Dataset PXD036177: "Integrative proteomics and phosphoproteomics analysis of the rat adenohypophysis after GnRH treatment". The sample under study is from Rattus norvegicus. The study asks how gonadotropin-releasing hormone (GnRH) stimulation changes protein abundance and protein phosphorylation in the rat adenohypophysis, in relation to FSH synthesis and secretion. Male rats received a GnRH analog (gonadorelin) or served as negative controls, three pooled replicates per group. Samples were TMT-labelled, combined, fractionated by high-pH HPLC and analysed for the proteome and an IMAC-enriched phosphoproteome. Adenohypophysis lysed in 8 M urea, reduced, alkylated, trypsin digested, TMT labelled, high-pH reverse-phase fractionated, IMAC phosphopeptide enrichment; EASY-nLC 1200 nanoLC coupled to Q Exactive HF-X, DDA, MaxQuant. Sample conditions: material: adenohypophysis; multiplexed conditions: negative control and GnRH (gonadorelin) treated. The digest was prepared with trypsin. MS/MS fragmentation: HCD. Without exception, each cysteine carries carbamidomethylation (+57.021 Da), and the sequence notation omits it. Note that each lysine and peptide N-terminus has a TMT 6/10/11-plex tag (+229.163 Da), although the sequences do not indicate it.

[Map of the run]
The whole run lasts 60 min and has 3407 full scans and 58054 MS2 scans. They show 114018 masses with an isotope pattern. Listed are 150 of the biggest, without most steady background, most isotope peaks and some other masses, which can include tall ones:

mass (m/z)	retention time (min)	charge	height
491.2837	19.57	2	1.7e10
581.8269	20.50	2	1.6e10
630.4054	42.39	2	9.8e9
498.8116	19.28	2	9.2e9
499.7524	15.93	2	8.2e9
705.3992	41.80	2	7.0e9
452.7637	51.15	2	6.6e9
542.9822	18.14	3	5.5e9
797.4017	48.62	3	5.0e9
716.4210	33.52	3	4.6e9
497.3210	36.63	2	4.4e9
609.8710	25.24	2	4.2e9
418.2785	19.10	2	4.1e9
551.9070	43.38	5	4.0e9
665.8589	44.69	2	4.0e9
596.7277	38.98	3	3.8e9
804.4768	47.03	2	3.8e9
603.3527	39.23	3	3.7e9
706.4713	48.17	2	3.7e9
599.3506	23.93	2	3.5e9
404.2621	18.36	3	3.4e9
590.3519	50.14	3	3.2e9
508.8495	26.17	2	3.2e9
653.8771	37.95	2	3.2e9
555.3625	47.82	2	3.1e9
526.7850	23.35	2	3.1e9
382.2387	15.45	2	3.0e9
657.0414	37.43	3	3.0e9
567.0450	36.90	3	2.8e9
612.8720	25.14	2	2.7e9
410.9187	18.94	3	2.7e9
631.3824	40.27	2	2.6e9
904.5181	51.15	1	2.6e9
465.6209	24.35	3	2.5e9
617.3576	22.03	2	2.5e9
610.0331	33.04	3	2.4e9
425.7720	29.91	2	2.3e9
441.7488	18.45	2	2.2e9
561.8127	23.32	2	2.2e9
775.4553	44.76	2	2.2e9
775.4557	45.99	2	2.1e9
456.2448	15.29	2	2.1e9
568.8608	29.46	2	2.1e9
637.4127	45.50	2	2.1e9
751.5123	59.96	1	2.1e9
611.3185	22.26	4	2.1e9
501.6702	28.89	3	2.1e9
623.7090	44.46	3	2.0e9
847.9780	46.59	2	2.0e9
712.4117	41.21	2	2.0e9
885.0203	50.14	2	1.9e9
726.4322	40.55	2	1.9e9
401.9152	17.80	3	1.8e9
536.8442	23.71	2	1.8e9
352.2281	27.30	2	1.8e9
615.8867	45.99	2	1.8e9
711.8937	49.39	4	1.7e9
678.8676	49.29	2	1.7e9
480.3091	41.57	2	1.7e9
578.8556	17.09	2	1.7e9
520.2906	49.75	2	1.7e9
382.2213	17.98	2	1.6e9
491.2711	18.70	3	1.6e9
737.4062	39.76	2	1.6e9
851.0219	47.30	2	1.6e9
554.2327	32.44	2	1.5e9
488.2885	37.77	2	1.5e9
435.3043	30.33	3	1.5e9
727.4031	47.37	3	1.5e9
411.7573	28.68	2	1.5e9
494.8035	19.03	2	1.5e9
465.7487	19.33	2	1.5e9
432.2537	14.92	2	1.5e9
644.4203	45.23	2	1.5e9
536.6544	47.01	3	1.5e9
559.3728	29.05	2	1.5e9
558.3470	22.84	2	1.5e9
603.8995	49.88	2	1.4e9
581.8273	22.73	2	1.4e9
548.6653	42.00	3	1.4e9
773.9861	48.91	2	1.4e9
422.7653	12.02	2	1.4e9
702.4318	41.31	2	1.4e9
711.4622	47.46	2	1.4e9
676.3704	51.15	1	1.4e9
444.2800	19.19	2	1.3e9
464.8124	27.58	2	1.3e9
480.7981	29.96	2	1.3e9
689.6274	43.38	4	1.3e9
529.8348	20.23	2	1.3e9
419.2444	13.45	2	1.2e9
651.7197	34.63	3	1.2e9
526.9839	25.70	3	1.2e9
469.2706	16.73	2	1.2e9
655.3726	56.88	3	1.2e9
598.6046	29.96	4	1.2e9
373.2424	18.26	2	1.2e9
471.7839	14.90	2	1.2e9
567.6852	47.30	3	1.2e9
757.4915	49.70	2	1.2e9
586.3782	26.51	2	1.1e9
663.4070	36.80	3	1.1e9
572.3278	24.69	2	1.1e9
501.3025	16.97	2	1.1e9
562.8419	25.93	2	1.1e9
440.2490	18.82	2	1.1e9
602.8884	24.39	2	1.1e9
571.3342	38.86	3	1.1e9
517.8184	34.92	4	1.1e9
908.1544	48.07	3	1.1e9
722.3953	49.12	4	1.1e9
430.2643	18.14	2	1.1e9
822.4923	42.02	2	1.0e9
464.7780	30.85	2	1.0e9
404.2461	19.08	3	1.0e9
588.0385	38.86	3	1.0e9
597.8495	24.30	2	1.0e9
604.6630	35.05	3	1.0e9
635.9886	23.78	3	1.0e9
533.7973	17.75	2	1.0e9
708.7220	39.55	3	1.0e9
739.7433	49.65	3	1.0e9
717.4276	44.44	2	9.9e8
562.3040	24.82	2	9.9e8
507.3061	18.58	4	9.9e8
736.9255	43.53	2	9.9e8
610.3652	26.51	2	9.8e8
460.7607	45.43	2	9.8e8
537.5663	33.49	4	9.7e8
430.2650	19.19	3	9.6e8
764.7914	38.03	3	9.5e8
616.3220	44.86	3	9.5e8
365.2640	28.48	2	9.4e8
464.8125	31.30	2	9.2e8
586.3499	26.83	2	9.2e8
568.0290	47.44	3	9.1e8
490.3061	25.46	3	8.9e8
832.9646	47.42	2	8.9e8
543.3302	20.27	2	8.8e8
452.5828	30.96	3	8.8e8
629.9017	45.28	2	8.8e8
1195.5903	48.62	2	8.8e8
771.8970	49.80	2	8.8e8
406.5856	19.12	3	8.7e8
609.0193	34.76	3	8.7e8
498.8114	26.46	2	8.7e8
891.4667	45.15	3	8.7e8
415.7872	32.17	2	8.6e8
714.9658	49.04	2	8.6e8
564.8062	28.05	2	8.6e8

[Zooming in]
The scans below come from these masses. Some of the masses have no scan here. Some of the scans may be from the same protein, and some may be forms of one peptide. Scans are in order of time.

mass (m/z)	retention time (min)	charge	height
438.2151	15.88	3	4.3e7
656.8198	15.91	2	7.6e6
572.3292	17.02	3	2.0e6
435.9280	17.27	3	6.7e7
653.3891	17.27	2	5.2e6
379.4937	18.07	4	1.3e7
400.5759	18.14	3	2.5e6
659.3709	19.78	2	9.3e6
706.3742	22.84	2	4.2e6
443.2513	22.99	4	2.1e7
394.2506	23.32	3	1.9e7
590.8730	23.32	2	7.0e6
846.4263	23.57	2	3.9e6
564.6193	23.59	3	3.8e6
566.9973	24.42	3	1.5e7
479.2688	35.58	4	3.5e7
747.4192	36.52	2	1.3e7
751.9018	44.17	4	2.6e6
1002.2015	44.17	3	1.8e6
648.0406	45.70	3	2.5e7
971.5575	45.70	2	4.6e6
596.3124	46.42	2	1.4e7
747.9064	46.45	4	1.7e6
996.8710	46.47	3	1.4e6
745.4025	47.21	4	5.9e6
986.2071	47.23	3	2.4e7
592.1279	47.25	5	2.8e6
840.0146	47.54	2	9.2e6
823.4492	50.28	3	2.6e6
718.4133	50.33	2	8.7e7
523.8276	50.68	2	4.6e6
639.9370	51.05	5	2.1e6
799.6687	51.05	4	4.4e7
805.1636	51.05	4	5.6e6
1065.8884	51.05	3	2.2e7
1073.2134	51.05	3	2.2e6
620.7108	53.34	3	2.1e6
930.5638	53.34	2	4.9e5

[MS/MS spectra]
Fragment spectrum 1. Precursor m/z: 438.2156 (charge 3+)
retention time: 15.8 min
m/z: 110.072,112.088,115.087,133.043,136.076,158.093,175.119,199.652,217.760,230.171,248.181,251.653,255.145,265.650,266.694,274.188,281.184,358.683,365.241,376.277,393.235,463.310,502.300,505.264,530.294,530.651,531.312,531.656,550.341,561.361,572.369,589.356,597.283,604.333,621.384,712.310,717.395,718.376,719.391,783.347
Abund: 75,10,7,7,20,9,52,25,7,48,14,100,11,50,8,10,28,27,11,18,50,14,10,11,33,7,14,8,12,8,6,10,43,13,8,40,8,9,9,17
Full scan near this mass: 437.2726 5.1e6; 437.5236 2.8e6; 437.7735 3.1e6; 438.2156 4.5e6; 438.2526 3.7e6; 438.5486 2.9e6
Matched peaks:
| m/z | ion |
|---|---|
| 175.119 | y1 |
| 274.188 | y2 |
| 597.283 | y4 |
| 712.310 | y5 |
| 783.347 | y6 |
| 393.235 | b1 |
| 530.294 | b2 |
| 265.650 | b2^2+ |
| 358.683 | b4^2+ |
| 158.093 | y1-17 |
| 365.241 | a1 |
| 502.300 | a2 |
| 110.072 | Imm-H |
| 112.088 | Imm-R-17 |
| 133.043 | Imm-C(cam) |
| 136.076 | Imm-Y |
| 230.171 | whole tag |
Match: YHADCYVR - secure, 99%
From: 1-acyl-sn-glycerol-3-phosphate acyltransferase delta (Agpat4, Q924S1)

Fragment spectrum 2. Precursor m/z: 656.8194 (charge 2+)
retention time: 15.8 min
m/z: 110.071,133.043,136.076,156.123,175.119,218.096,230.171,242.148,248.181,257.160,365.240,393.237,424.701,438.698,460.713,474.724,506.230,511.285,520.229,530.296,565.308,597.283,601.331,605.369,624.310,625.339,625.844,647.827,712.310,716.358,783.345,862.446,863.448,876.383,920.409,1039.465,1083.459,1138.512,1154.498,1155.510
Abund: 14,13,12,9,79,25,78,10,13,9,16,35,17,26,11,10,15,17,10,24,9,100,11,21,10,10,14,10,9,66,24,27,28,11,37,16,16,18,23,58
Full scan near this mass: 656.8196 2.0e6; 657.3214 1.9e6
Same neutral mass as scan 1, at another charge and at about the same time. Recurring here: scan 1's b1, b2, y1, y4, y5 and y6.
Matched peaks:
| m/z | ion |
|---|---|
| 175.119 | y1 |
| 597.283 | y4 |
| 712.310 | y5 |
| 783.345 | y6 |
| 920.409 | y7 |
| 460.713 | y7^2+ |
| 393.237 | b1 |
| 530.296 | b2 |
| 601.331 | b3 |
| 716.358 | b4 |
| 876.383 | b5 |
| 438.698 | b5^2+ |
| 1039.465 | b6 |
| 520.229 | b6^2+ |
| 1138.512 | b7 |
| 257.160 | y2-17 |
| 365.240 | a1 |
| 110.071 | Imm-H |
| 133.043 | Imm-C(cam) |
| 136.076 | Imm-Y |
| 230.171 | whole tag |
Match: YHADCYVR - secure, 99%
From: 1-acyl-sn-glycerol-3-phosphate acyltransferase delta (Agpat4, Q924S1)

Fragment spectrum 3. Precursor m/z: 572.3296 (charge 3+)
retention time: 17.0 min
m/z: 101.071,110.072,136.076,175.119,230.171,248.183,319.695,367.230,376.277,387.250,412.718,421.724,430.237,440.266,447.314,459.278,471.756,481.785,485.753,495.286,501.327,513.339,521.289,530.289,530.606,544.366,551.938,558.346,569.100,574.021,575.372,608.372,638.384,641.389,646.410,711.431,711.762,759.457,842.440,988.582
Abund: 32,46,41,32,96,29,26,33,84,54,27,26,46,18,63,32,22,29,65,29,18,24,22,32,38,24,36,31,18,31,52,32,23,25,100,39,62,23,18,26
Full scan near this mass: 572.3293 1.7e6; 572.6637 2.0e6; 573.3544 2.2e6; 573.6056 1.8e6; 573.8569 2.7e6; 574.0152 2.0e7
Matched peaks:
| m/z | ion |
|---|---|
| 376.277 | y1 |
| 447.314 | y2 |
| 575.372 | y3 |
| 646.410 | y4 |
| 367.230 | b1 |
| 495.286 | b2 |
| 608.372 | b3 |
| 842.440 | b5 |
| 421.724 | b5^2+ |
| 485.753 | b6^2+ |
| 558.346 | y3-17 |
| 412.718 | b5-18^2+ |
| 101.071 | Imm-Q |
| 110.072 | Imm-H |
| 230.171 | whole tag |
Match: HQISM[+15.9949]QVAQAK - secure, 99%
From: 1-acyl-sn-glycerol-3-phosphate acyltransferase delta (Agpat4, Q924S1)

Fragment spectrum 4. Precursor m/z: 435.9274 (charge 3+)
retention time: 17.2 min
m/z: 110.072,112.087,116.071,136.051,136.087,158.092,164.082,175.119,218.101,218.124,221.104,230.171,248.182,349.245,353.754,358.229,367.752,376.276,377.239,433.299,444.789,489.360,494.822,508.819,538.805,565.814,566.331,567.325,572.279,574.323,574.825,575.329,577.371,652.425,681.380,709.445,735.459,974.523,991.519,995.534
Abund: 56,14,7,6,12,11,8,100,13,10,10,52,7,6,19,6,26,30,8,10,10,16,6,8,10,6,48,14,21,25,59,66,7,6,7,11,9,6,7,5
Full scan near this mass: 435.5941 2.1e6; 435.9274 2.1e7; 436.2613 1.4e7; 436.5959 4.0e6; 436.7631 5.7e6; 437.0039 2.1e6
Matched peaks:
| m/z | ion |
|---|---|
| 175.119 | y1 |
| 572.279 | y5 |
| 377.239 | b1 |
| 367.752 | b2^2+ |
| 444.789 | b4^2+ |
| 508.819 | b5^2+ |
| 566.331 | b6^2+ |
| 158.092 | y1-17 |
| 349.245 | a1 |
| 112.087 | Imm-R-17 |
| 230.171 | whole tag |
Match: FKPGQDR - secure, 98%
From: Glucosamine-6-phosphate isomerase (Gnpda2, F7FL82)

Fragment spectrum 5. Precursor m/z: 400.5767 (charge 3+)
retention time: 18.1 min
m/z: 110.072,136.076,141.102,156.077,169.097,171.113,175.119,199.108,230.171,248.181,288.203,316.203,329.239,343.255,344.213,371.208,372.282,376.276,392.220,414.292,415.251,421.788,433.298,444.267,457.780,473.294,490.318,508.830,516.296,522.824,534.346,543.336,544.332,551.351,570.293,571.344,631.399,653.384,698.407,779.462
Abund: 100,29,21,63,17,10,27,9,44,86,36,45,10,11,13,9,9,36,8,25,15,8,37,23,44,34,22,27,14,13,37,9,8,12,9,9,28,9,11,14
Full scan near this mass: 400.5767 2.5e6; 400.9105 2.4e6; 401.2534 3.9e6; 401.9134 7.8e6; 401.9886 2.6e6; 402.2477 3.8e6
Matched peaks:
| m/z | ion |
|---|---|
| 376.276 | y1 |
| 433.298 | y2 |
| 534.346 | y3 |
| 414.292 | b2 |
| 551.351 | b3 |
| 110.072 | Imm-H |
| 230.171 | whole tag |
Match: ALHDTGK - probable, 95%
From: Egl nine homolog 1 (Egln1, P59722)

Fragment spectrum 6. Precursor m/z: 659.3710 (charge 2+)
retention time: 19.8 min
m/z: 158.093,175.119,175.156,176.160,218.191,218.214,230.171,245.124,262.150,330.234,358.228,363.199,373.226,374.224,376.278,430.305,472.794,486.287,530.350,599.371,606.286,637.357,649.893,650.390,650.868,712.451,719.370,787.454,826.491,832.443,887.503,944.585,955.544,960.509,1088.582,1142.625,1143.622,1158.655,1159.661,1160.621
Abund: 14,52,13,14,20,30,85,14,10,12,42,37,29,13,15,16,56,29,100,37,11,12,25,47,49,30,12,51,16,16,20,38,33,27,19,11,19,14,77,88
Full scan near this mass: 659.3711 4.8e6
Matched peaks:
| m/z | ion |
|---|---|
| 175.119 | y1 |
| 262.150 | y2 |
| 363.199 | y3 |
| 606.286 | y5 |
| 719.370 | y6 |
| 832.443 | y7 |
| 960.509 | y8 |
| 358.228 | b1 |
| 486.287 | b2 |
| 599.371 | b3 |
| 712.451 | b4 |
| 826.491 | b5 |
| 955.544 | b6 |
| 1143.622 | b8 |
| 158.093 | y1-17 |
| 245.124 | y2-17 |
| 330.234 | a1 |
| 230.171 | whole tag |
Match: QQLINETSR - secure, 99%
From: Coiled-coil domain-containing protein 90B, mitochondrial (Ccdc90b, Q4V897)

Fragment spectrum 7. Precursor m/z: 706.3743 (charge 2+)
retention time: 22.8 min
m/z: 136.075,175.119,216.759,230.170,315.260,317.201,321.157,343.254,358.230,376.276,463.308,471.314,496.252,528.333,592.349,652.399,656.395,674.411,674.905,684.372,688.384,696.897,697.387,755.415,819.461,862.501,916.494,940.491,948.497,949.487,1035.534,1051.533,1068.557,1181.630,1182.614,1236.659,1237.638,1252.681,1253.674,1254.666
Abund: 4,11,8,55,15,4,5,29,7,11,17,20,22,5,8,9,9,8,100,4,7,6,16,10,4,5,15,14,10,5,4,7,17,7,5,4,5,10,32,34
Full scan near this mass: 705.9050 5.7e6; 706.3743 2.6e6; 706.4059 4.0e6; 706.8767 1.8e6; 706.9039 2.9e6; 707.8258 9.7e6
Matched peaks:
| m/z | ion |
|---|---|
| 175.119 | y1 |
| 496.252 | y4 |
| 317.201 | b1 |
| 688.384 | b5 |
| 916.494 | b7 |
| 321.157 | y2-17 |
| 136.075 | Imm-Y |
| 230.170 | whole tag |
Match: STQAALDSAYR - probable, 90%
From: RCG56136, isoform CRA_a (Tmf1, A6IBF4)

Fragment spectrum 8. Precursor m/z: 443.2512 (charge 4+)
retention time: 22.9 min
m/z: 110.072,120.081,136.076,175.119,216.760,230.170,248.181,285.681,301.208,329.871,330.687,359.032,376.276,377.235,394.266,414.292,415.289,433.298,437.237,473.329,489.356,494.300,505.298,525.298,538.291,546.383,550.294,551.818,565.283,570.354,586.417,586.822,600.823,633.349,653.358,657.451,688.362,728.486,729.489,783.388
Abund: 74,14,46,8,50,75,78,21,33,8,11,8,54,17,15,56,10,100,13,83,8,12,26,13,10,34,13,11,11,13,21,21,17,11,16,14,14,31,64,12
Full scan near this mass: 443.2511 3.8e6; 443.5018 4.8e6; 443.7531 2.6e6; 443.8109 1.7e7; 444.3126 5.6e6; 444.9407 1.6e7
Matched peaks: -
Match: unknown

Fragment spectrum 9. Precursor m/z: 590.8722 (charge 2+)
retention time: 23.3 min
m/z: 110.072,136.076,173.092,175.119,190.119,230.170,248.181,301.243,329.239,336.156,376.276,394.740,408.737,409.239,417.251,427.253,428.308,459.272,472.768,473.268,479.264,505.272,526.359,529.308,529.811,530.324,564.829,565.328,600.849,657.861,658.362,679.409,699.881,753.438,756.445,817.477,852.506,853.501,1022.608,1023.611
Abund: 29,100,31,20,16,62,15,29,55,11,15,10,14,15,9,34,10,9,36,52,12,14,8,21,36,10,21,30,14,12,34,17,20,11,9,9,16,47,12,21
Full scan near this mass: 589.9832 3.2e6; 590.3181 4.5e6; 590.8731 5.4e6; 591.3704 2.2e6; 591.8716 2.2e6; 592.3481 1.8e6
Matched peaks:
| m/z | ion |
|---|---|
| 175.119 | y1 |
| 753.438 | y6 |
| 852.506 | y7 |
| 329.239 | b1 |
| 428.308 | b2 |
| 301.243 | a1 |
| 110.072 | Imm-H |
| 230.170 | whole tag |
Match: VVHIIQSR - probable, 85%
From: Bromodomain containing 4 (Brd4, D3ZGX8)

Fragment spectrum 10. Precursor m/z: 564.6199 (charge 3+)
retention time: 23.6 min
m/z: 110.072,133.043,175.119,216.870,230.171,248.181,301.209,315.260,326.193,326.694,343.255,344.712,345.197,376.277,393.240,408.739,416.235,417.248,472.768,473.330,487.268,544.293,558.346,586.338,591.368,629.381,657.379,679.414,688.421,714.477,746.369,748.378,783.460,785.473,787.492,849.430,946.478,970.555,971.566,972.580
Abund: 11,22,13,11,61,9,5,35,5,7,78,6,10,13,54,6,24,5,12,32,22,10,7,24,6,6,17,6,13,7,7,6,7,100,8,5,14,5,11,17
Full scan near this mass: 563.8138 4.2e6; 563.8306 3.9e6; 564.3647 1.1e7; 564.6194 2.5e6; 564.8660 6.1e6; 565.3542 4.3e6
Matched peaks:
| m/z | ion |
|---|---|
| 175.119 | y1 |
| 748.378 | y6 |
| 849.430 | y7 |
| 946.478 | y8 |
| 416.235 | b2 |
| 487.268 | b3 |
| 586.338 | b4 |
| 746.369 | b5 |
| 558.346 | a4 |
| 133.043 | Imm-C(cam) |
| 230.171 | whole tag |
Match: GEAVCPTCNVVTR - secure, 99%
From: Zinc finger protein 512B (Zfp512b, A0A8I6AJD9)

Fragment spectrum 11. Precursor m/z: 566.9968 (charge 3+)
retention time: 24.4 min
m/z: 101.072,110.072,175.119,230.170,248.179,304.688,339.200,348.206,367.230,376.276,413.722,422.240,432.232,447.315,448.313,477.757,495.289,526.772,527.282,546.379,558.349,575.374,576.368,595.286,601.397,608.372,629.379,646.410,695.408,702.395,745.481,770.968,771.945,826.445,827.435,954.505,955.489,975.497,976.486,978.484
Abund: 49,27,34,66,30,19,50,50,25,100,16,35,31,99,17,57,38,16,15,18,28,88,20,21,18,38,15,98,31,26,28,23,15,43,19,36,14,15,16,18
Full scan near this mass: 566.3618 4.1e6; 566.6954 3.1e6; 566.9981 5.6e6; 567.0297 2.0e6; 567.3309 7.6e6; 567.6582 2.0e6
Against scan 3, the neutral mass is about 16.00 Da lighter. Recurring here: that scan's b1, b2, b3, y1, y2, y3 and y4. Moved by the same mass, divided by the ion's charge: that scan's b5 to 826.445, b5^2+ to 413.722, b6^2+ to 477.757.
Matched peaks:
| m/z | ion |
|---|---|
| 376.276 | y1 |
| 447.315 | y2 |
| 575.374 | y3 |
| 646.410 | y4 |
| 745.481 | y5 |
| 367.230 | b1 |
| 495.289 | b2 |
| 608.372 | b3 |
| 304.688 | b3^2+ |
| 695.408 | b4 |
| 348.206 | b4^2+ |
| 826.445 | b5 |
| 413.722 | b5^2+ |
| 954.505 | b6 |
| 477.757 | b6^2+ |
| 558.349 | y3-17 |
| 629.379 | y4-17 |
| 339.200 | b4-18^2+ |
| 101.072 | Imm-Q |
| 110.072 | Imm-H |
| 230.170 | whole tag |
Match: HQISMQVAQAK - secure, 99%
From: 1-acyl-sn-glycerol-3-phosphate acyltransferase delta (Agpat4, Q924S1)

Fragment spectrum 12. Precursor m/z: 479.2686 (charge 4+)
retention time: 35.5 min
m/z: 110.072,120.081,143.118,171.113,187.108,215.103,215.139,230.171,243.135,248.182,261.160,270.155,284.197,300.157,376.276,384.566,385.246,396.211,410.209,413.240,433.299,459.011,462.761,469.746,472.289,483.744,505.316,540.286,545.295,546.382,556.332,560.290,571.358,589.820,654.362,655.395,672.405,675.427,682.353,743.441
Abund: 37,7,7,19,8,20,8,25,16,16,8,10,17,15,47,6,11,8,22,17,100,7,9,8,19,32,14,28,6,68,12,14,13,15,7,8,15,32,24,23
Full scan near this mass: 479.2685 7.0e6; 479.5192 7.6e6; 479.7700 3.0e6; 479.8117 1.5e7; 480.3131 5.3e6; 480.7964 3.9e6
Matched peaks:
| m/z | ion |
|---|---|
| 376.276 | y1 |
| 545.295 | b2 |
| 682.353 | b3 |
| 410.209 | b4^2+ |
| 483.744 | b5^2+ |
| 540.286 | b6^2+ |
| 589.820 | b7^2+ |
| 654.362 | a3 |
| 110.072 | Imm-H |
| 120.081 | Imm-F |
| 230.171 | whole tag |
Match: EWHHFLVVNM[+15.9949]K - secure, 99%
From: Phosphatidylethanolamine-binding protein 1 (Pebp1, P31044)

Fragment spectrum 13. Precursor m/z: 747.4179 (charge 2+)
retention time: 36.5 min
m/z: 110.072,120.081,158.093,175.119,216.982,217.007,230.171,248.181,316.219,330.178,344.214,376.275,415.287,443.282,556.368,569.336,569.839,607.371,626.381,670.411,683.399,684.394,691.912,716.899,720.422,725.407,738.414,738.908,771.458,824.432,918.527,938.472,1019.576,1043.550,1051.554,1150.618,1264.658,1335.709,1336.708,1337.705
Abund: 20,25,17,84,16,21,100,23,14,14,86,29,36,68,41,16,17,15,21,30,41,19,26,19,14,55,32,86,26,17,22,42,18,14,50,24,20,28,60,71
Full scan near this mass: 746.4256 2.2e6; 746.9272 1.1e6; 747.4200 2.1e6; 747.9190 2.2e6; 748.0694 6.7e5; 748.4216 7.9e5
Matched peaks:
| m/z | ion |
|---|---|
| 175.119 | y1 |
| 824.432 | y7 |
| 938.472 | y8 |
| 1051.554 | y9 |
| 1150.618 | y10 |
| 344.214 | b1 |
| 443.282 | b2 |
| 556.368 | b3 |
| 670.411 | b4 |
| 771.458 | b5 |
| 918.527 | b6 |
| 1019.576 | b7 |
| 158.093 | y1-17 |
| 330.178 | y3-17 |
| 316.219 | a1 |
| 415.287 | a2 |
| 738.414 | precursor-18^2+ |
| 738.908 | precursor-17^2+ |
| 120.081 | Imm-F |
| 230.171 | whole tag |
Match: NVINTFTQTAR - secure, 99%
From: NADPH:adrenodoxin oxidoreductase, mitochondrial (Fdxr, P56522)

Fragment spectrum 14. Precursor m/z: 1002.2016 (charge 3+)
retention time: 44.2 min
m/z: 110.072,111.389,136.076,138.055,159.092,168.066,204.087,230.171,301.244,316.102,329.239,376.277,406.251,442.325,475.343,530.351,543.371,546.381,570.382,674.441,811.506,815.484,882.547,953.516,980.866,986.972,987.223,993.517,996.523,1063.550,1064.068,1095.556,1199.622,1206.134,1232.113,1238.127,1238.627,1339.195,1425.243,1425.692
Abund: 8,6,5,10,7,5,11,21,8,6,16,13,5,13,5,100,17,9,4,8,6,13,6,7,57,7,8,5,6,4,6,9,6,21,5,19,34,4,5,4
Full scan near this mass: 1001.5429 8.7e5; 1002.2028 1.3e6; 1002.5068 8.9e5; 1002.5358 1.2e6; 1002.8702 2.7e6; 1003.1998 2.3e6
Matched peaks:
| m/z | ion |
|---|---|
| 376.277 | y1 |
| 530.351 | y3 |
| 815.484 | y6 |
| 329.239 | b1 |
| 442.325 | b2 |
| 543.371 | b3 |
| 1095.556 | b17^2+ |
| 1238.127 | b20^2+ |
| 301.244 | a1 |
| 980.866 | precursor-64^3+ |
| 996.523 | precursor-17^3+ |
| 159.092 | Imm-W |
| 230.171 | whole tag |
| 1238.627 | b20^2+ isotope |
Match: VLTPTQVM[+15.9949]NRPSSISW[+31.9898]DGLDPGK - outside chance, 25%; VLTP[+15.9949]TQVMNRPSSISW[+31.9898]DGLDPGK - outside chance, 5%
Same sequence; the site is what is uncertain.
From: Phosphatidylethanolamine-binding protein 1 (Pebp1, P31044), if the peptide is right

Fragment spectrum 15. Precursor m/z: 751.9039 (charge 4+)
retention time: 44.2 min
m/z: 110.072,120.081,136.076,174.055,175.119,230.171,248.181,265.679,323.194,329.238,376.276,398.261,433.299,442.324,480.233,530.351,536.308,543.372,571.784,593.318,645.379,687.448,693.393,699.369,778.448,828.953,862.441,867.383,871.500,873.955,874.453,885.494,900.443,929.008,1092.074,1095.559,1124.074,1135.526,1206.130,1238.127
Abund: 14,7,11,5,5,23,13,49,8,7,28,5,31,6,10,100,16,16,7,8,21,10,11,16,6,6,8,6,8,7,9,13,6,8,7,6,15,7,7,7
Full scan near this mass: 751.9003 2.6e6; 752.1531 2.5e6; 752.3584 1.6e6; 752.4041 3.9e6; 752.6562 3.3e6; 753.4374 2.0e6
Matched peaks:
| m/z | ion |
|---|---|
| 376.276 | y1 |
| 433.299 | y2 |
| 530.351 | y3 |
| 265.679 | y3^2+ |
| 645.379 | y4 |
| 323.194 | y4^2+ |
| 329.238 | b1 |
| 442.324 | b2 |
| 543.372 | b3 |
| 693.393 | b10^2+ |
| 828.953 | b13^2+ |
| 885.494 | b14^2+ |
| 929.008 | b15^2+ |
| 1095.559 | b17^2+ |
| 1124.074 | b18^2+ |
| 1238.127 | b20^2+ |
| 230.171 | whole tag |
Match: VLTPTQVM[+15.9949]NRPSSISW[+31.9898]DGLDPGK - favoured, 70%; VLTP[+15.9949]TQVMNRPSSISW[+31.9898]DGLDPGK - outside chance, 15%
Same sequence; the site is what is uncertain.
From: Phosphatidylethanolamine-binding protein 1 (Pebp1, P31044)

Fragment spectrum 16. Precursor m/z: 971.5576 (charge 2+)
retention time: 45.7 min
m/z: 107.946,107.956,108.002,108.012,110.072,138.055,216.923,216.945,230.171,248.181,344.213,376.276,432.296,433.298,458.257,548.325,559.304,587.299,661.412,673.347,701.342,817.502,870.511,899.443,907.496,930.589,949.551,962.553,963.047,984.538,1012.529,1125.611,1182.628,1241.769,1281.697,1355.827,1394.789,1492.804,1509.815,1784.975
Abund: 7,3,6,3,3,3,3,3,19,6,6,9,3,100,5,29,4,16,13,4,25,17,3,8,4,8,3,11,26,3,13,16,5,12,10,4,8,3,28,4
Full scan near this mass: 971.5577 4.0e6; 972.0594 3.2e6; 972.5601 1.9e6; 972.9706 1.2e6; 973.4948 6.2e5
Matched peaks:
| m/z | ion |
|---|---|
| 376.276 | y1 |
| 433.298 | y2 |
| 548.325 | y3 |
| 661.412 | y4 |
| 817.502 | y6 |
| 930.589 | y7 |
| 1241.769 | y10 |
| 344.213 | b1 |
| 458.257 | b2 |
| 587.299 | b3 |
| 701.342 | b4 |
| 899.443 | b6 |
| 1012.529 | b7 |
| 1125.611 | b8 |
| 1182.628 | b9 |
| 1281.697 | b10 |
| 1394.789 | b11 |
| 1509.815 | b12 |
| 559.304 | a3 |
| 673.347 | a4 |
| 984.538 | a7 |
| 962.553 | precursor-18^2+ |
| 963.047 | precursor-17^2+ |
| 230.171 | whole tag |
Match: NNENPTLLGVLN[+0.9840]GK - secure, 99%
From: 1-acyl-sn-glycerol-3-phosphate acyltransferase delta (Agpat4, Q924S1)

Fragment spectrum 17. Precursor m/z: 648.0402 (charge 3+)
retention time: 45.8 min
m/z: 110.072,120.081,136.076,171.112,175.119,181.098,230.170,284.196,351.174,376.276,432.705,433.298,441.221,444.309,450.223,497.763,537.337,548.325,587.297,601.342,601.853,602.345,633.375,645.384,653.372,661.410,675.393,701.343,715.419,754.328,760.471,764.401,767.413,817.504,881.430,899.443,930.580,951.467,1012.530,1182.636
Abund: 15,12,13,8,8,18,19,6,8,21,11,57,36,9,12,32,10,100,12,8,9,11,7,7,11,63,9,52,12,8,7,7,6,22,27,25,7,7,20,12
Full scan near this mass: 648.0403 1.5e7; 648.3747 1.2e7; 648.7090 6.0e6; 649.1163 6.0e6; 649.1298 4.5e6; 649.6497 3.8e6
Same neutral mass as scan 16, in a different charge state and at about the same time. The peaks in common include that scan's b7, b9, y1, y2, y3, y4, y6 and y7.
Matched peaks:
| m/z | ion |
|---|---|
| 376.276 | y1 |
| 433.298 | y2 |
| 548.325 | y3 |
| 661.410 | y4 |
| 760.471 | y5 |
| 817.504 | y6 |
| 930.580 | y7 |
| 587.297 | b3 |
| 701.343 | b4 |
| 899.443 | b6 |
| 1012.530 | b7 |
| 1182.636 | b9 |
| 881.430 | b6-18 |
| 171.112 | int. LG |
| 284.196 | int. LLG |
| 230.170 | whole tag |
Match: NNENPTLLGVLN[+0.9840]GK - secure, 99%
From: 1-acyl-sn-glycerol-3-phosphate acyltransferase delta (Agpat4, Q924S1)

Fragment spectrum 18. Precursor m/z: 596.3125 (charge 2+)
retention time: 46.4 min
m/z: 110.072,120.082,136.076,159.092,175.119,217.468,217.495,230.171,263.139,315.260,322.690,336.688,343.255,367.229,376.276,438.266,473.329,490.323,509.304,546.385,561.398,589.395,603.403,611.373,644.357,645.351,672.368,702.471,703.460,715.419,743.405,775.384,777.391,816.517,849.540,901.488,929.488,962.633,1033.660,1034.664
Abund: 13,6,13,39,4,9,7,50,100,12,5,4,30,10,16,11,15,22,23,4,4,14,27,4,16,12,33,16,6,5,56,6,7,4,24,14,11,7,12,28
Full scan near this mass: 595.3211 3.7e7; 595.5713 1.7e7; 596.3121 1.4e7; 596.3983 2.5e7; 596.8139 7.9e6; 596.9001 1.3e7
Matched peaks:
| m/z | ion |
|---|---|
| 263.139 | y2 |
| 367.229 | b1 |
| 438.266 | b2 |
| 509.304 | b3 |
| 672.368 | b4 |
| 336.688 | b4^2+ |
| 743.405 | b5 |
| 929.488 | b6 |
| 901.488 | a6 |
| 110.072 | Imm-H |
| 120.082 | Imm-F |
| 136.076 | Imm-Y |
| 159.092 | Imm-W |
| 230.171 | whole tag |
Match: HAAYAWPF - secure, 98%
From: Bromodomain containing 4 (Brd4, D3ZGX8)

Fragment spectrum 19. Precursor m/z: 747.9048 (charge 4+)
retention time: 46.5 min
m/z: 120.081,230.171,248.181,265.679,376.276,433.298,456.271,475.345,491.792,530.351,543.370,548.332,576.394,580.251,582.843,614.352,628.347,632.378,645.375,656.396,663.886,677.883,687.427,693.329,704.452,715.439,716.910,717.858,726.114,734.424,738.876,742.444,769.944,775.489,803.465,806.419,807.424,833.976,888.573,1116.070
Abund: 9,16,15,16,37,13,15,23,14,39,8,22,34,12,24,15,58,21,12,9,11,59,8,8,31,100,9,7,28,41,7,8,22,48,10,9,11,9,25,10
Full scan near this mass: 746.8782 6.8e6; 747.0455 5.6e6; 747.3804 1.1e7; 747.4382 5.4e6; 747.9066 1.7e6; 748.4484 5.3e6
Matched peaks:
| m/z | ion |
|---|---|
| 376.276 | y1 |
| 433.298 | y2 |
| 530.351 | y3 |
| 265.679 | y3^2+ |
| 645.375 | y4 |
| 543.370 | b3 |
| 1116.070 | b18^2+ |
| 628.347 | y4-17 |
| 230.171 | whole tag |
Match: VLTPTQVMNRPSSISW[+31.9898]DGLDPGK - outside chance, 25%; VLTPTQVM[+31.9898]NRPSSISWDGLDPGK - outside chance, 10%
Same sequence; the site is what is uncertain.
From: Phosphatidylethanolamine-binding protein 1 (Pebp1, P31044), if the peptide is right

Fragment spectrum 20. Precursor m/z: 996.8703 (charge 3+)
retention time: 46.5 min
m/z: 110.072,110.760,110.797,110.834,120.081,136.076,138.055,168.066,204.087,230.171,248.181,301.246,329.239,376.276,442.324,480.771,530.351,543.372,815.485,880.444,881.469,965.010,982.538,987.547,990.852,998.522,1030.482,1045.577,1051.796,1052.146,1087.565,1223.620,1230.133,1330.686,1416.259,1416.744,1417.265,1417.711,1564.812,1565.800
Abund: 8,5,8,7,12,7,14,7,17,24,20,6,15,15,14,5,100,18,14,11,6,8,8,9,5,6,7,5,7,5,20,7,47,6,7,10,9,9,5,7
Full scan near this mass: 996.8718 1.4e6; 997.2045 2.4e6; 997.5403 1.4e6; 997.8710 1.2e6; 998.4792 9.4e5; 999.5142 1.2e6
Matched peaks:
| m/z | ion |
|---|---|
| 376.276 | y1 |
| 530.351 | y3 |
| 815.485 | y6 |
| 1223.620 | y20^2+ |
| 1330.686 | y22^2+ |
| 329.239 | b1 |
| 442.324 | b2 |
| 543.372 | b3 |
| 1087.565 | b17^2+ |
| 1230.133 | b20^2+ |
| 301.246 | a1 |
| 230.171 | whole tag |
Match: VLTPTQVM[+15.9949]NRPSSISW[+15.9949]DGLDPGK - outside chance, 15%; VLTP[+15.9949]TQVM[+15.9949]NRPSSISWDGLDPGK - outside chance, 5%; VLTPTQVM[+15.9949]NRP[+15.9949]SSISWDGLDPGK - outside chance, 5%
Same sequence; the site is what is uncertain.
From: Phosphatidylethanolamine-binding protein 1 (Pebp1, P31044), if the peptide is right

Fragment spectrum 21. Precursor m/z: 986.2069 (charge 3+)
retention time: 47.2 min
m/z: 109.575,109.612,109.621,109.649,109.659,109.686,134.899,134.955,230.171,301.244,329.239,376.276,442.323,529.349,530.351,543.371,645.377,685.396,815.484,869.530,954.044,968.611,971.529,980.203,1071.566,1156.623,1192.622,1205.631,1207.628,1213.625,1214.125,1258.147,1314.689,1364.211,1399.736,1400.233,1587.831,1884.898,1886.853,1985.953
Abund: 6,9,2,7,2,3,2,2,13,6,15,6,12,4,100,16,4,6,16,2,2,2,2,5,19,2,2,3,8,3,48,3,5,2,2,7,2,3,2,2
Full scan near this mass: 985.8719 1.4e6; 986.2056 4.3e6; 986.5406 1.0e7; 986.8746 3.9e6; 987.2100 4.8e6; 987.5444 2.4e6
Matched peaks:
| m/z | ion |
|---|---|
| 376.276 | y1 |
| 530.351 | y3 |
| 645.377 | y4 |
| 815.484 | y6 |
| 1587.831 | y13 |
| 1207.628 | y20^2+ |
| 1258.147 | y21^2+ |
| 1314.689 | y22^2+ |
| 329.239 | b1 |
| 442.323 | b2 |
| 543.371 | b3 |
| 869.530 | b6 |
| 685.396 | b10^2+ |
| 1071.566 | b17^2+ |
| 1156.623 | b19^2+ |
| 1214.125 | b20^2+ |
| 301.244 | a1 |
| 980.203 | precursor-18^3+ |
| 230.171 | whole tag |
Match: VLTPTQVMNRPSSISWDGLDPGK - probable, 90%
From: Phosphatidylethanolamine-binding protein 1 (Pebp1, P31044)

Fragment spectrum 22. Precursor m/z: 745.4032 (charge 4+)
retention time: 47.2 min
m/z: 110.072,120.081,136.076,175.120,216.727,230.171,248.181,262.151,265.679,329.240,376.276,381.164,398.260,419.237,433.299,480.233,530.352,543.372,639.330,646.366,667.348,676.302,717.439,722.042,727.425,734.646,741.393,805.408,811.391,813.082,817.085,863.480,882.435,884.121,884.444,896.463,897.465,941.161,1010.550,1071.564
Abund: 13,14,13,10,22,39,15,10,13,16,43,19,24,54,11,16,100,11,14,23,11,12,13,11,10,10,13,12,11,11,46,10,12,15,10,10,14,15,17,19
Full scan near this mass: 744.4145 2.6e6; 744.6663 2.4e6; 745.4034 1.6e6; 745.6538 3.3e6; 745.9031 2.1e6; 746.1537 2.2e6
Matched peaks:
| m/z | ion |
|---|---|
| 376.276 | y1 |
| 433.299 | y2 |
| 530.352 | y3 |
| 265.679 | y3^2+ |
| 419.237 | y6^2+ |
| 805.408 | y13^2+ |
| 884.121 | y22^3+ |
| 329.240 | b1 |
| 543.372 | b3 |
| 1071.564 | b17^2+ |
| 230.171 | whole tag |
Match: VLTPTQVMNRPSSISWDGLDPGK with a sodium ion in place of a proton (+21.982 Da) (unlocalised) - uncertain, 40%
From: Phosphatidylethanolamine-binding protein 1 (Pebp1, P31044), if the peptide is right

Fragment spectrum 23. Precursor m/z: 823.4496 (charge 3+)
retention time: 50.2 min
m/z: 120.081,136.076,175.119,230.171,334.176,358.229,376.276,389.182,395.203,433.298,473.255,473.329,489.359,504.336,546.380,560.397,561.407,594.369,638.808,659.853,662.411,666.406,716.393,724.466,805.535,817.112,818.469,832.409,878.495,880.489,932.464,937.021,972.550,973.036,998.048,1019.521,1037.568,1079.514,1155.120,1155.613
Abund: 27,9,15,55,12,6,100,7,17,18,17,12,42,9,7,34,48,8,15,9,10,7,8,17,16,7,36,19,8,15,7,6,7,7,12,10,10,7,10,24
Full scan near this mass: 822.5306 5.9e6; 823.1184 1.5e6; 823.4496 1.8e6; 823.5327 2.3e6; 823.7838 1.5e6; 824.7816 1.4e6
Matched peaks:
| m/z | ion |
|---|---|
| 175.119 | y1 |
| 395.203 | y3 |
| 818.469 | y12^2+ |
| 998.048 | y15^2+ |
| 358.229 | b1 |
| 473.255 | b2 |
| 832.409 | b5 |
| 659.853 | b7^2+ |
| 716.393 | b8^2+ |
| 880.489 | b11^2+ |
| 937.021 | b12^2+ |
| 972.550 | b13^2+ |
| 1019.521 | y9-17 |
| 817.112 | precursor-18^3+ |
| 136.076 | Imm-Y |
| 230.171 | whole tag |
Match: QDMLDKEISQLIAEGYR isolated at M+1 - secure, 99%
From: DNA repair protein SWI5 homolog (Swi5, A0A8L2QIG3)

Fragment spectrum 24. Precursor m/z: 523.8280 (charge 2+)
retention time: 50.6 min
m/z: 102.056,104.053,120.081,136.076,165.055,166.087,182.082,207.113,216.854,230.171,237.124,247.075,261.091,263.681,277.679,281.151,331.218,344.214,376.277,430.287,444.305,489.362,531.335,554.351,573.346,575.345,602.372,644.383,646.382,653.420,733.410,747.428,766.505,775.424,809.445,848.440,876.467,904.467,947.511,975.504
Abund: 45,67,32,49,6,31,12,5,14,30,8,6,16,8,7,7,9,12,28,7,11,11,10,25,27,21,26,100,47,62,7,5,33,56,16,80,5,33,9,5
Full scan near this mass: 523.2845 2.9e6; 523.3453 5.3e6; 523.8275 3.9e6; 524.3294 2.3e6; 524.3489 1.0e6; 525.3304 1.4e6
Matched peaks:
| m/z | ion |
|---|---|
| 182.082 | y1 |
| 281.151 | y2 |
| 344.214 | b1 |
| 554.351 | b3 |
| 653.420 | b4 |
| 766.505 | b5 |
| 136.076 | Imm-Y |
| 230.171 | whole tag |
Match: NPLVLVY - secure, 98%
From: ubiquitinyl hydrolase 1 (Otud6b, A0A1W2Q6D9)

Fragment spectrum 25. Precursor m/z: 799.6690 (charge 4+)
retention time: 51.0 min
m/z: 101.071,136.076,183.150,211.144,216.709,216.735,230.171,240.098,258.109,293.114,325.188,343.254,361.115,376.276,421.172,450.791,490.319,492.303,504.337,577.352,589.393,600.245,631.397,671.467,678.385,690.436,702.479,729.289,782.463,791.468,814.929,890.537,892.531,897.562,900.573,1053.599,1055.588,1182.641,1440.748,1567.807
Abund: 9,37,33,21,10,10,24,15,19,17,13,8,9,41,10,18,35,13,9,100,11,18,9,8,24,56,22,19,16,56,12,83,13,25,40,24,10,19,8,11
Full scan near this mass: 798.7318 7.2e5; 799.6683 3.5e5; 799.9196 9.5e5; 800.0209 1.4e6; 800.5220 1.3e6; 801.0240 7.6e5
Matched peaks:
| m/z | ion |
|---|---|
| 376.276 | y1 |
| 490.319 | y2 |
| 577.352 | y3 |
| 690.436 | y4 |
| 900.573 | y6 |
| 450.791 | y6^2+ |
| 814.929 | y12^2+ |
| 492.303 | b2 |
| 678.385 | b3 |
| 791.468 | b4 |
| 890.537 | b5 |
| 1053.599 | b6 |
| 1182.641 | b7 |
| 1567.807 | b10 |
| 183.150 | int. PL-28 |
| 211.144 | int. PL |
| 240.098 | int. EQ-18 |
| 258.109 | int. EQ |
| 293.114 | int. YE |
| 325.188 | int. PLN |
| 421.172 | int. YEQ |
| 600.245 | int. PLNCD |
| 729.289 | int. PLNCDE |
| 101.071 | Imm-Q |
| 136.076 | Imm-Y |
| 230.171 | whole tag |
Match: YVWLVYEQEQPLNCDEPILSNK - secure, 99%
From: Phosphatidylethanolamine-binding protein 1 (Pebp1, P31044)

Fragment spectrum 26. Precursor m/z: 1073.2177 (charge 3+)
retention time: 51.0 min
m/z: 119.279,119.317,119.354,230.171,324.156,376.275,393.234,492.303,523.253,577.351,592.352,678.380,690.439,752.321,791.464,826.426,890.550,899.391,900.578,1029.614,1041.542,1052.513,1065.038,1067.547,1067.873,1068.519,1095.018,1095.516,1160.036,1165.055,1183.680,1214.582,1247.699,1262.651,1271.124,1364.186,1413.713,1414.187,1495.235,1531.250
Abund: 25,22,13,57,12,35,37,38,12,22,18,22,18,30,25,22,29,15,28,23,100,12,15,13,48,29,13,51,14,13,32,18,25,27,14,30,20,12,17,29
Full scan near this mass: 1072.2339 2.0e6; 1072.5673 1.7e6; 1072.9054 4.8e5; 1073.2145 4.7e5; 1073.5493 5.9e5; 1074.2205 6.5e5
Matched peaks:
| m/z | ion |
|---|---|
| 376.275 | y1 |
| 577.351 | y3 |
| 690.439 | y4 |
| 900.578 | y6 |
| 1029.614 | y7 |
| 393.234 | b1 |
| 492.303 | b2 |
| 678.380 | b3 |
| 791.464 | b4 |
| 1067.547 | precursor-17^3+ |
| 230.171 | whole tag |
| 1067.873 | precursor-17^3+ isotope |
Match: YVWLVYEQEQPLNCDEPILSNK and a sodium ion in place of a proton (+21.982 Da), position not fixed by the fragments - uncertain, 40%
From: Phosphatidylethanolamine-binding protein 1 (Pebp1, P31044), if the peptide is right

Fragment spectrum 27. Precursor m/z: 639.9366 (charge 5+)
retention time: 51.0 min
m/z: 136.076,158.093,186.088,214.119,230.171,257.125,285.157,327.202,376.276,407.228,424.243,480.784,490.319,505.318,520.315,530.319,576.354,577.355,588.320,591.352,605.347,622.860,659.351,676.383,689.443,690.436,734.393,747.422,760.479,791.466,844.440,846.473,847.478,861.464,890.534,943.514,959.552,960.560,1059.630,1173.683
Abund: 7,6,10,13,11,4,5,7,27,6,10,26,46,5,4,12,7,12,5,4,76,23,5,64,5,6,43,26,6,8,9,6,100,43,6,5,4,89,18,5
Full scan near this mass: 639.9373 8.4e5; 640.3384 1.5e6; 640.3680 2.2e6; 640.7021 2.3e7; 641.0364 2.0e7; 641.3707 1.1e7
Same neutral mass as scan 25, at another charge and at about the same time. The peaks in common include scan 25's b4, b5, y1, y2, y3 and y4.
Matched peaks:
| m/z | ion |
|---|---|
| 376.276 | y1 |
| 490.319 | y2 |
| 577.355 | y3 |
| 690.436 | y4 |
| 791.466 | b4 |
| 890.534 | b5 |
| 136.076 | Imm-Y |
| 230.171 | whole tag |
Match: YVWLVYEQEQPLNCDEPILSNK - probable, 90%
From: Phosphatidylethanolamine-binding protein 1 (Pebp1, P31044)

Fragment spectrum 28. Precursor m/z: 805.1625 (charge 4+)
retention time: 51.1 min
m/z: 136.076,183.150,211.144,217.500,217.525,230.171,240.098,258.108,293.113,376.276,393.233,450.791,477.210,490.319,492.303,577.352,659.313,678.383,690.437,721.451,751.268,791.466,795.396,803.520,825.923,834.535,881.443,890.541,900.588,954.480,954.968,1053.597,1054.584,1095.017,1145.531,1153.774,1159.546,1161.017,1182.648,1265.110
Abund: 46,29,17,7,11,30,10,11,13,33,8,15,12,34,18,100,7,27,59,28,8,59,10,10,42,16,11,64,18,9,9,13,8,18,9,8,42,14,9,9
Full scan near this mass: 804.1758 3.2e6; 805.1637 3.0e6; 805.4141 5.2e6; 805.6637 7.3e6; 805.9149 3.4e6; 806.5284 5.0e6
Against scan 25, the neutral mass is about 21.97 Da heavier. Shared peaks include scan 25's b5, b6, b7, y1, y2, y3, y4 and y6^2+. Moved by the same mass, divided by the ion's charge: that scan's y12^2+ to 825.923.
Matched peaks:
| m/z | ion |
|---|---|
| 376.276 | y1 |
| 490.319 | y2 |
| 577.352 | y3 |
| 690.437 | y4 |
| 803.520 | y5 |
| 450.791 | y6^2+ |
| 825.923 | y12^2+ |
| 954.480 | y14^2+ |
| 393.233 | b1 |
| 492.303 | b2 |
| 678.383 | b3 |
| 791.466 | b4 |
| 890.541 | b5 |
| 1053.597 | b6 |
| 1182.648 | b7 |
| 881.443 | y13-17^2+ |
| 183.150 | int. PL-28 |
| 211.144 | int. PL |
| 240.098 | int. EQ-18 |
| 258.108 | int. EQ |
| 293.113 | int. YE |
| 751.268 | int. PLNCD[+21.9819]E |
| 136.076 | Imm-Y |
| 230.171 | whole tag |
Match: YVWLVYEQEQPLNCDEPILSNK plus a sodium ion in place of a proton (+21.982 Da), site not determined - probable, 90%
From: Phosphatidylethanolamine-binding protein 1 (Pebp1, P31044)

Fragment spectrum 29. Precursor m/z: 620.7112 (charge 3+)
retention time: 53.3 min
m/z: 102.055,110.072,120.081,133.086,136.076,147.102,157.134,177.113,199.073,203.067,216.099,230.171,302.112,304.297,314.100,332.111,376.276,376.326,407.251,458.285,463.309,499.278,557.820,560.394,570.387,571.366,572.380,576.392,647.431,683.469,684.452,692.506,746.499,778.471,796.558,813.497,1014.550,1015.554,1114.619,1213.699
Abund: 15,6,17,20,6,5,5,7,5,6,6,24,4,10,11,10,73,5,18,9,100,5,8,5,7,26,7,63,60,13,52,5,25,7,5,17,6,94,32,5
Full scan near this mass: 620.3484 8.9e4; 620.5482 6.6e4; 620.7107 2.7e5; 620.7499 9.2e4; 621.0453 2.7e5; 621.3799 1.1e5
Matched peaks:
| m/z | ion |
|---|---|
| 376.276 | y1 |
| 463.309 | y2 |
| 576.392 | y3 |
| 647.431 | y4 |
| 746.499 | y5 |
| 458.285 | b2 |
| 571.366 | b3 |
| 684.452 | b4 |
| 813.497 | b5 |
| 1015.554 | b7 |
| 1114.619 | b8 |
| 1213.699 | b9 |
| 203.067 | int. SD |
| 314.100 | int. ESD-18 |
| 332.111 | int. ESD |
| 102.055 | Imm-E |
| 230.171 | whole tag |
Match: LDLIESDVVALSK - secure, 99%
From: EF-hand calcium binding domain 14 (Efcab14, A0A8I5ZLM3)

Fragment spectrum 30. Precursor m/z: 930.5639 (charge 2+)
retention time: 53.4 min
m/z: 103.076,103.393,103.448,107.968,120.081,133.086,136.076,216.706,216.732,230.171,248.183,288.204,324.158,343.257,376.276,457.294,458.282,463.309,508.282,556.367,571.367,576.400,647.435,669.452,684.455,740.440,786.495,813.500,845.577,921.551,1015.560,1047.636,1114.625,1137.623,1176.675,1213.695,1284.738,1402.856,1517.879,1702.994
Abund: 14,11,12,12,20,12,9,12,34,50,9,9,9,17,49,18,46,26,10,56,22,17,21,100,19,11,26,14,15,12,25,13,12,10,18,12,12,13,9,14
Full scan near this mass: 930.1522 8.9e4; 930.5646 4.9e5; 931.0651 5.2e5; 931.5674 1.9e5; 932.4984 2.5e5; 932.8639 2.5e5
The same neutral mass as scan 29, at another charge and at about the same time. The peaks in common include scan 29's b5, b7, b8, b9, y1, y2, y3 and y4.
Matched peaks:
| m/z | ion |
|---|---|
| 376.276 | y1 |
| 463.309 | y2 |
| 576.400 | y3 |
| 647.435 | y4 |
| 845.577 | y6 |
| 1047.636 | y8 |
| 1176.675 | y9 |
| 1402.856 | y11 |
| 1517.879 | y12 |
| 343.257 | b1 |
| 458.282 | b2 |
| 571.367 | b3 |
| 684.455 | b4 |
| 813.500 | b5 |
| 1015.560 | b7 |
| 1114.625 | b8 |
| 1213.695 | b9 |
| 1284.738 | b10 |
| 921.551 | precursor-18^2+ |
| 230.171 | whole tag |
Match: LDLIESDVVALSK - secure, 99%
From: EF-hand calcium binding domain 14 (Efcab14, A0A8I5ZLM3)

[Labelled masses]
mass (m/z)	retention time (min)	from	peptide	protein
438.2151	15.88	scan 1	YHADCYVR	Agpat4
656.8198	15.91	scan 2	YHADCYVR	Agpat4
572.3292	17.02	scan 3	HQISM[+15.9949]QVAQAK	Agpat4
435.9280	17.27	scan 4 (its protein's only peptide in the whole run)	FKPGQDR	Gnpda2 (rests on one peptide)
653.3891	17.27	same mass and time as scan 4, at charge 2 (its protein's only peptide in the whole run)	FKPGQDR	Gnpda2 (rests on one peptide)
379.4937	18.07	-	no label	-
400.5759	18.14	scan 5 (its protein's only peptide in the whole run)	ALHDTGK	Egln1 (rests on one peptide)
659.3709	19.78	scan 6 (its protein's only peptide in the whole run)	QQLINETSR	Ccdc90b (rests on one peptide)
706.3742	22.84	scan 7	STQAALDSAYR	Tmf1
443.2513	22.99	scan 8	no label	-
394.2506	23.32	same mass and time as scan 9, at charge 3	VVHIIQSR	Brd4
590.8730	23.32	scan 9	VVHIIQSR	Brd4
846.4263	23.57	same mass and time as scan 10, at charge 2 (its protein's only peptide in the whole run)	GEAVCPTCNVVTR	Zfp512b (rests on one peptide)
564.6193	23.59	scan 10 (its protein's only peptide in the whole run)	GEAVCPTCNVVTR	Zfp512b (rests on one peptide)
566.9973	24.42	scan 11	HQISMQVAQAK	Agpat4
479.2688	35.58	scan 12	EWHHFLVVNM[+15.9949]K	Pebp1
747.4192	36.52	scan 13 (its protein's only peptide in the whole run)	NVINTFTQTAR	Fdxr (rests on one peptide)
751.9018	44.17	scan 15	VLTPTQVM[+15.9949]NRPSSISW[+31.9898]DGLDPGK (site uncertain)	Pebp1
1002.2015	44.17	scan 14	VLTPTQVM[+15.9949]NRPSSISW[+31.9898]DGLDPGK (only a guess)	Pebp1, if the peptide is right
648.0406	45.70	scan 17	NNENPTLLGVLN[+0.9840]GK	Agpat4
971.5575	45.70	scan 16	NNENPTLLGVLN[+0.9840]GK	Agpat4
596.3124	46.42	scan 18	HAAYAWPF	Brd4
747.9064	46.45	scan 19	VLTPTQVMNRPSSISW[+31.9898]DGLDPGK (only a guess)	Pebp1, if the peptide is right
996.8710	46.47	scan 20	VLTPTQVM[+15.9949]NRPSSISW[+15.9949]DGLDPGK (only a guess)	Pebp1, if the peptide is right
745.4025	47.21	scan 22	VLTPTQVMNRPSSISWDGLDPGK and a sodium ion in place of a proton (+21.982 Da), position not fixed by the fragments (only a guess)	Pebp1, if the peptide is right
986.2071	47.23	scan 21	VLTPTQVMNRPSSISWDGLDPGK	Pebp1
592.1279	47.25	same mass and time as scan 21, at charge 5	VLTPTQVMNRPSSISWDGLDPGK	Pebp1
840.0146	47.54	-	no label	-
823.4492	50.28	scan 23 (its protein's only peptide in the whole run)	QDMLDKEISQLIAEGYR isolated at M+1	Swi5 (rests on one peptide)
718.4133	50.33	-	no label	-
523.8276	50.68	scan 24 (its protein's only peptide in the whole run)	NPLVLVY	Otud6b (rests on one peptide)
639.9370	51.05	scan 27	YVWLVYEQEQPLNCDEPILSNK	Pebp1
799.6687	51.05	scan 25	YVWLVYEQEQPLNCDEPILSNK	Pebp1
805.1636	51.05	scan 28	YVWLVYEQEQPLNCDEPILSNK plus a sodium ion in place of a proton (+21.982 Da), site not determined	Pebp1
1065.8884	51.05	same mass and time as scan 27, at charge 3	YVWLVYEQEQPLNCDEPILSNK	Pebp1
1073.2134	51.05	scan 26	YVWLVYEQEQPLNCDEPILSNK plus a sodium ion in place of a proton (+21.982 Da), site not determined (only a guess)	Pebp1, if the peptide is right
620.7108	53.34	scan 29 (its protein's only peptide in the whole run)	LDLIESDVVALSK	Efcab14 (rests on one peptide)
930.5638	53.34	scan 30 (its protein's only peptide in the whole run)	LDLIESDVVALSK	Efcab14 (rests on one peptide)

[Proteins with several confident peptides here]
- Scans 1, 2, 3, 11, 16 and 17: 3 peptides of 1-acyl-sn-glycerol-3-phosphate acyltransferase delta (Agpat4, Q924S1). These scans cover residues 185-195, 234-247 and 249-256 of its 378 residues.
- Scans 9 and 18: 2 peptides of Bromodomain containing 4 (Brd4, D3ZGX8). These scans cover residues 619-626 and 883-890 of its 1619 residues.
- Scans 12, 15, 21, 25, 27 and 28: 3 peptides of Phosphatidylethanolamine-binding protein 1 (Pebp1, P31044). These scans cover residues 40-62, 83-93 and 120-141 of its 187 residues. Scans 14, 19, 20, 22 and 26 may belong here too.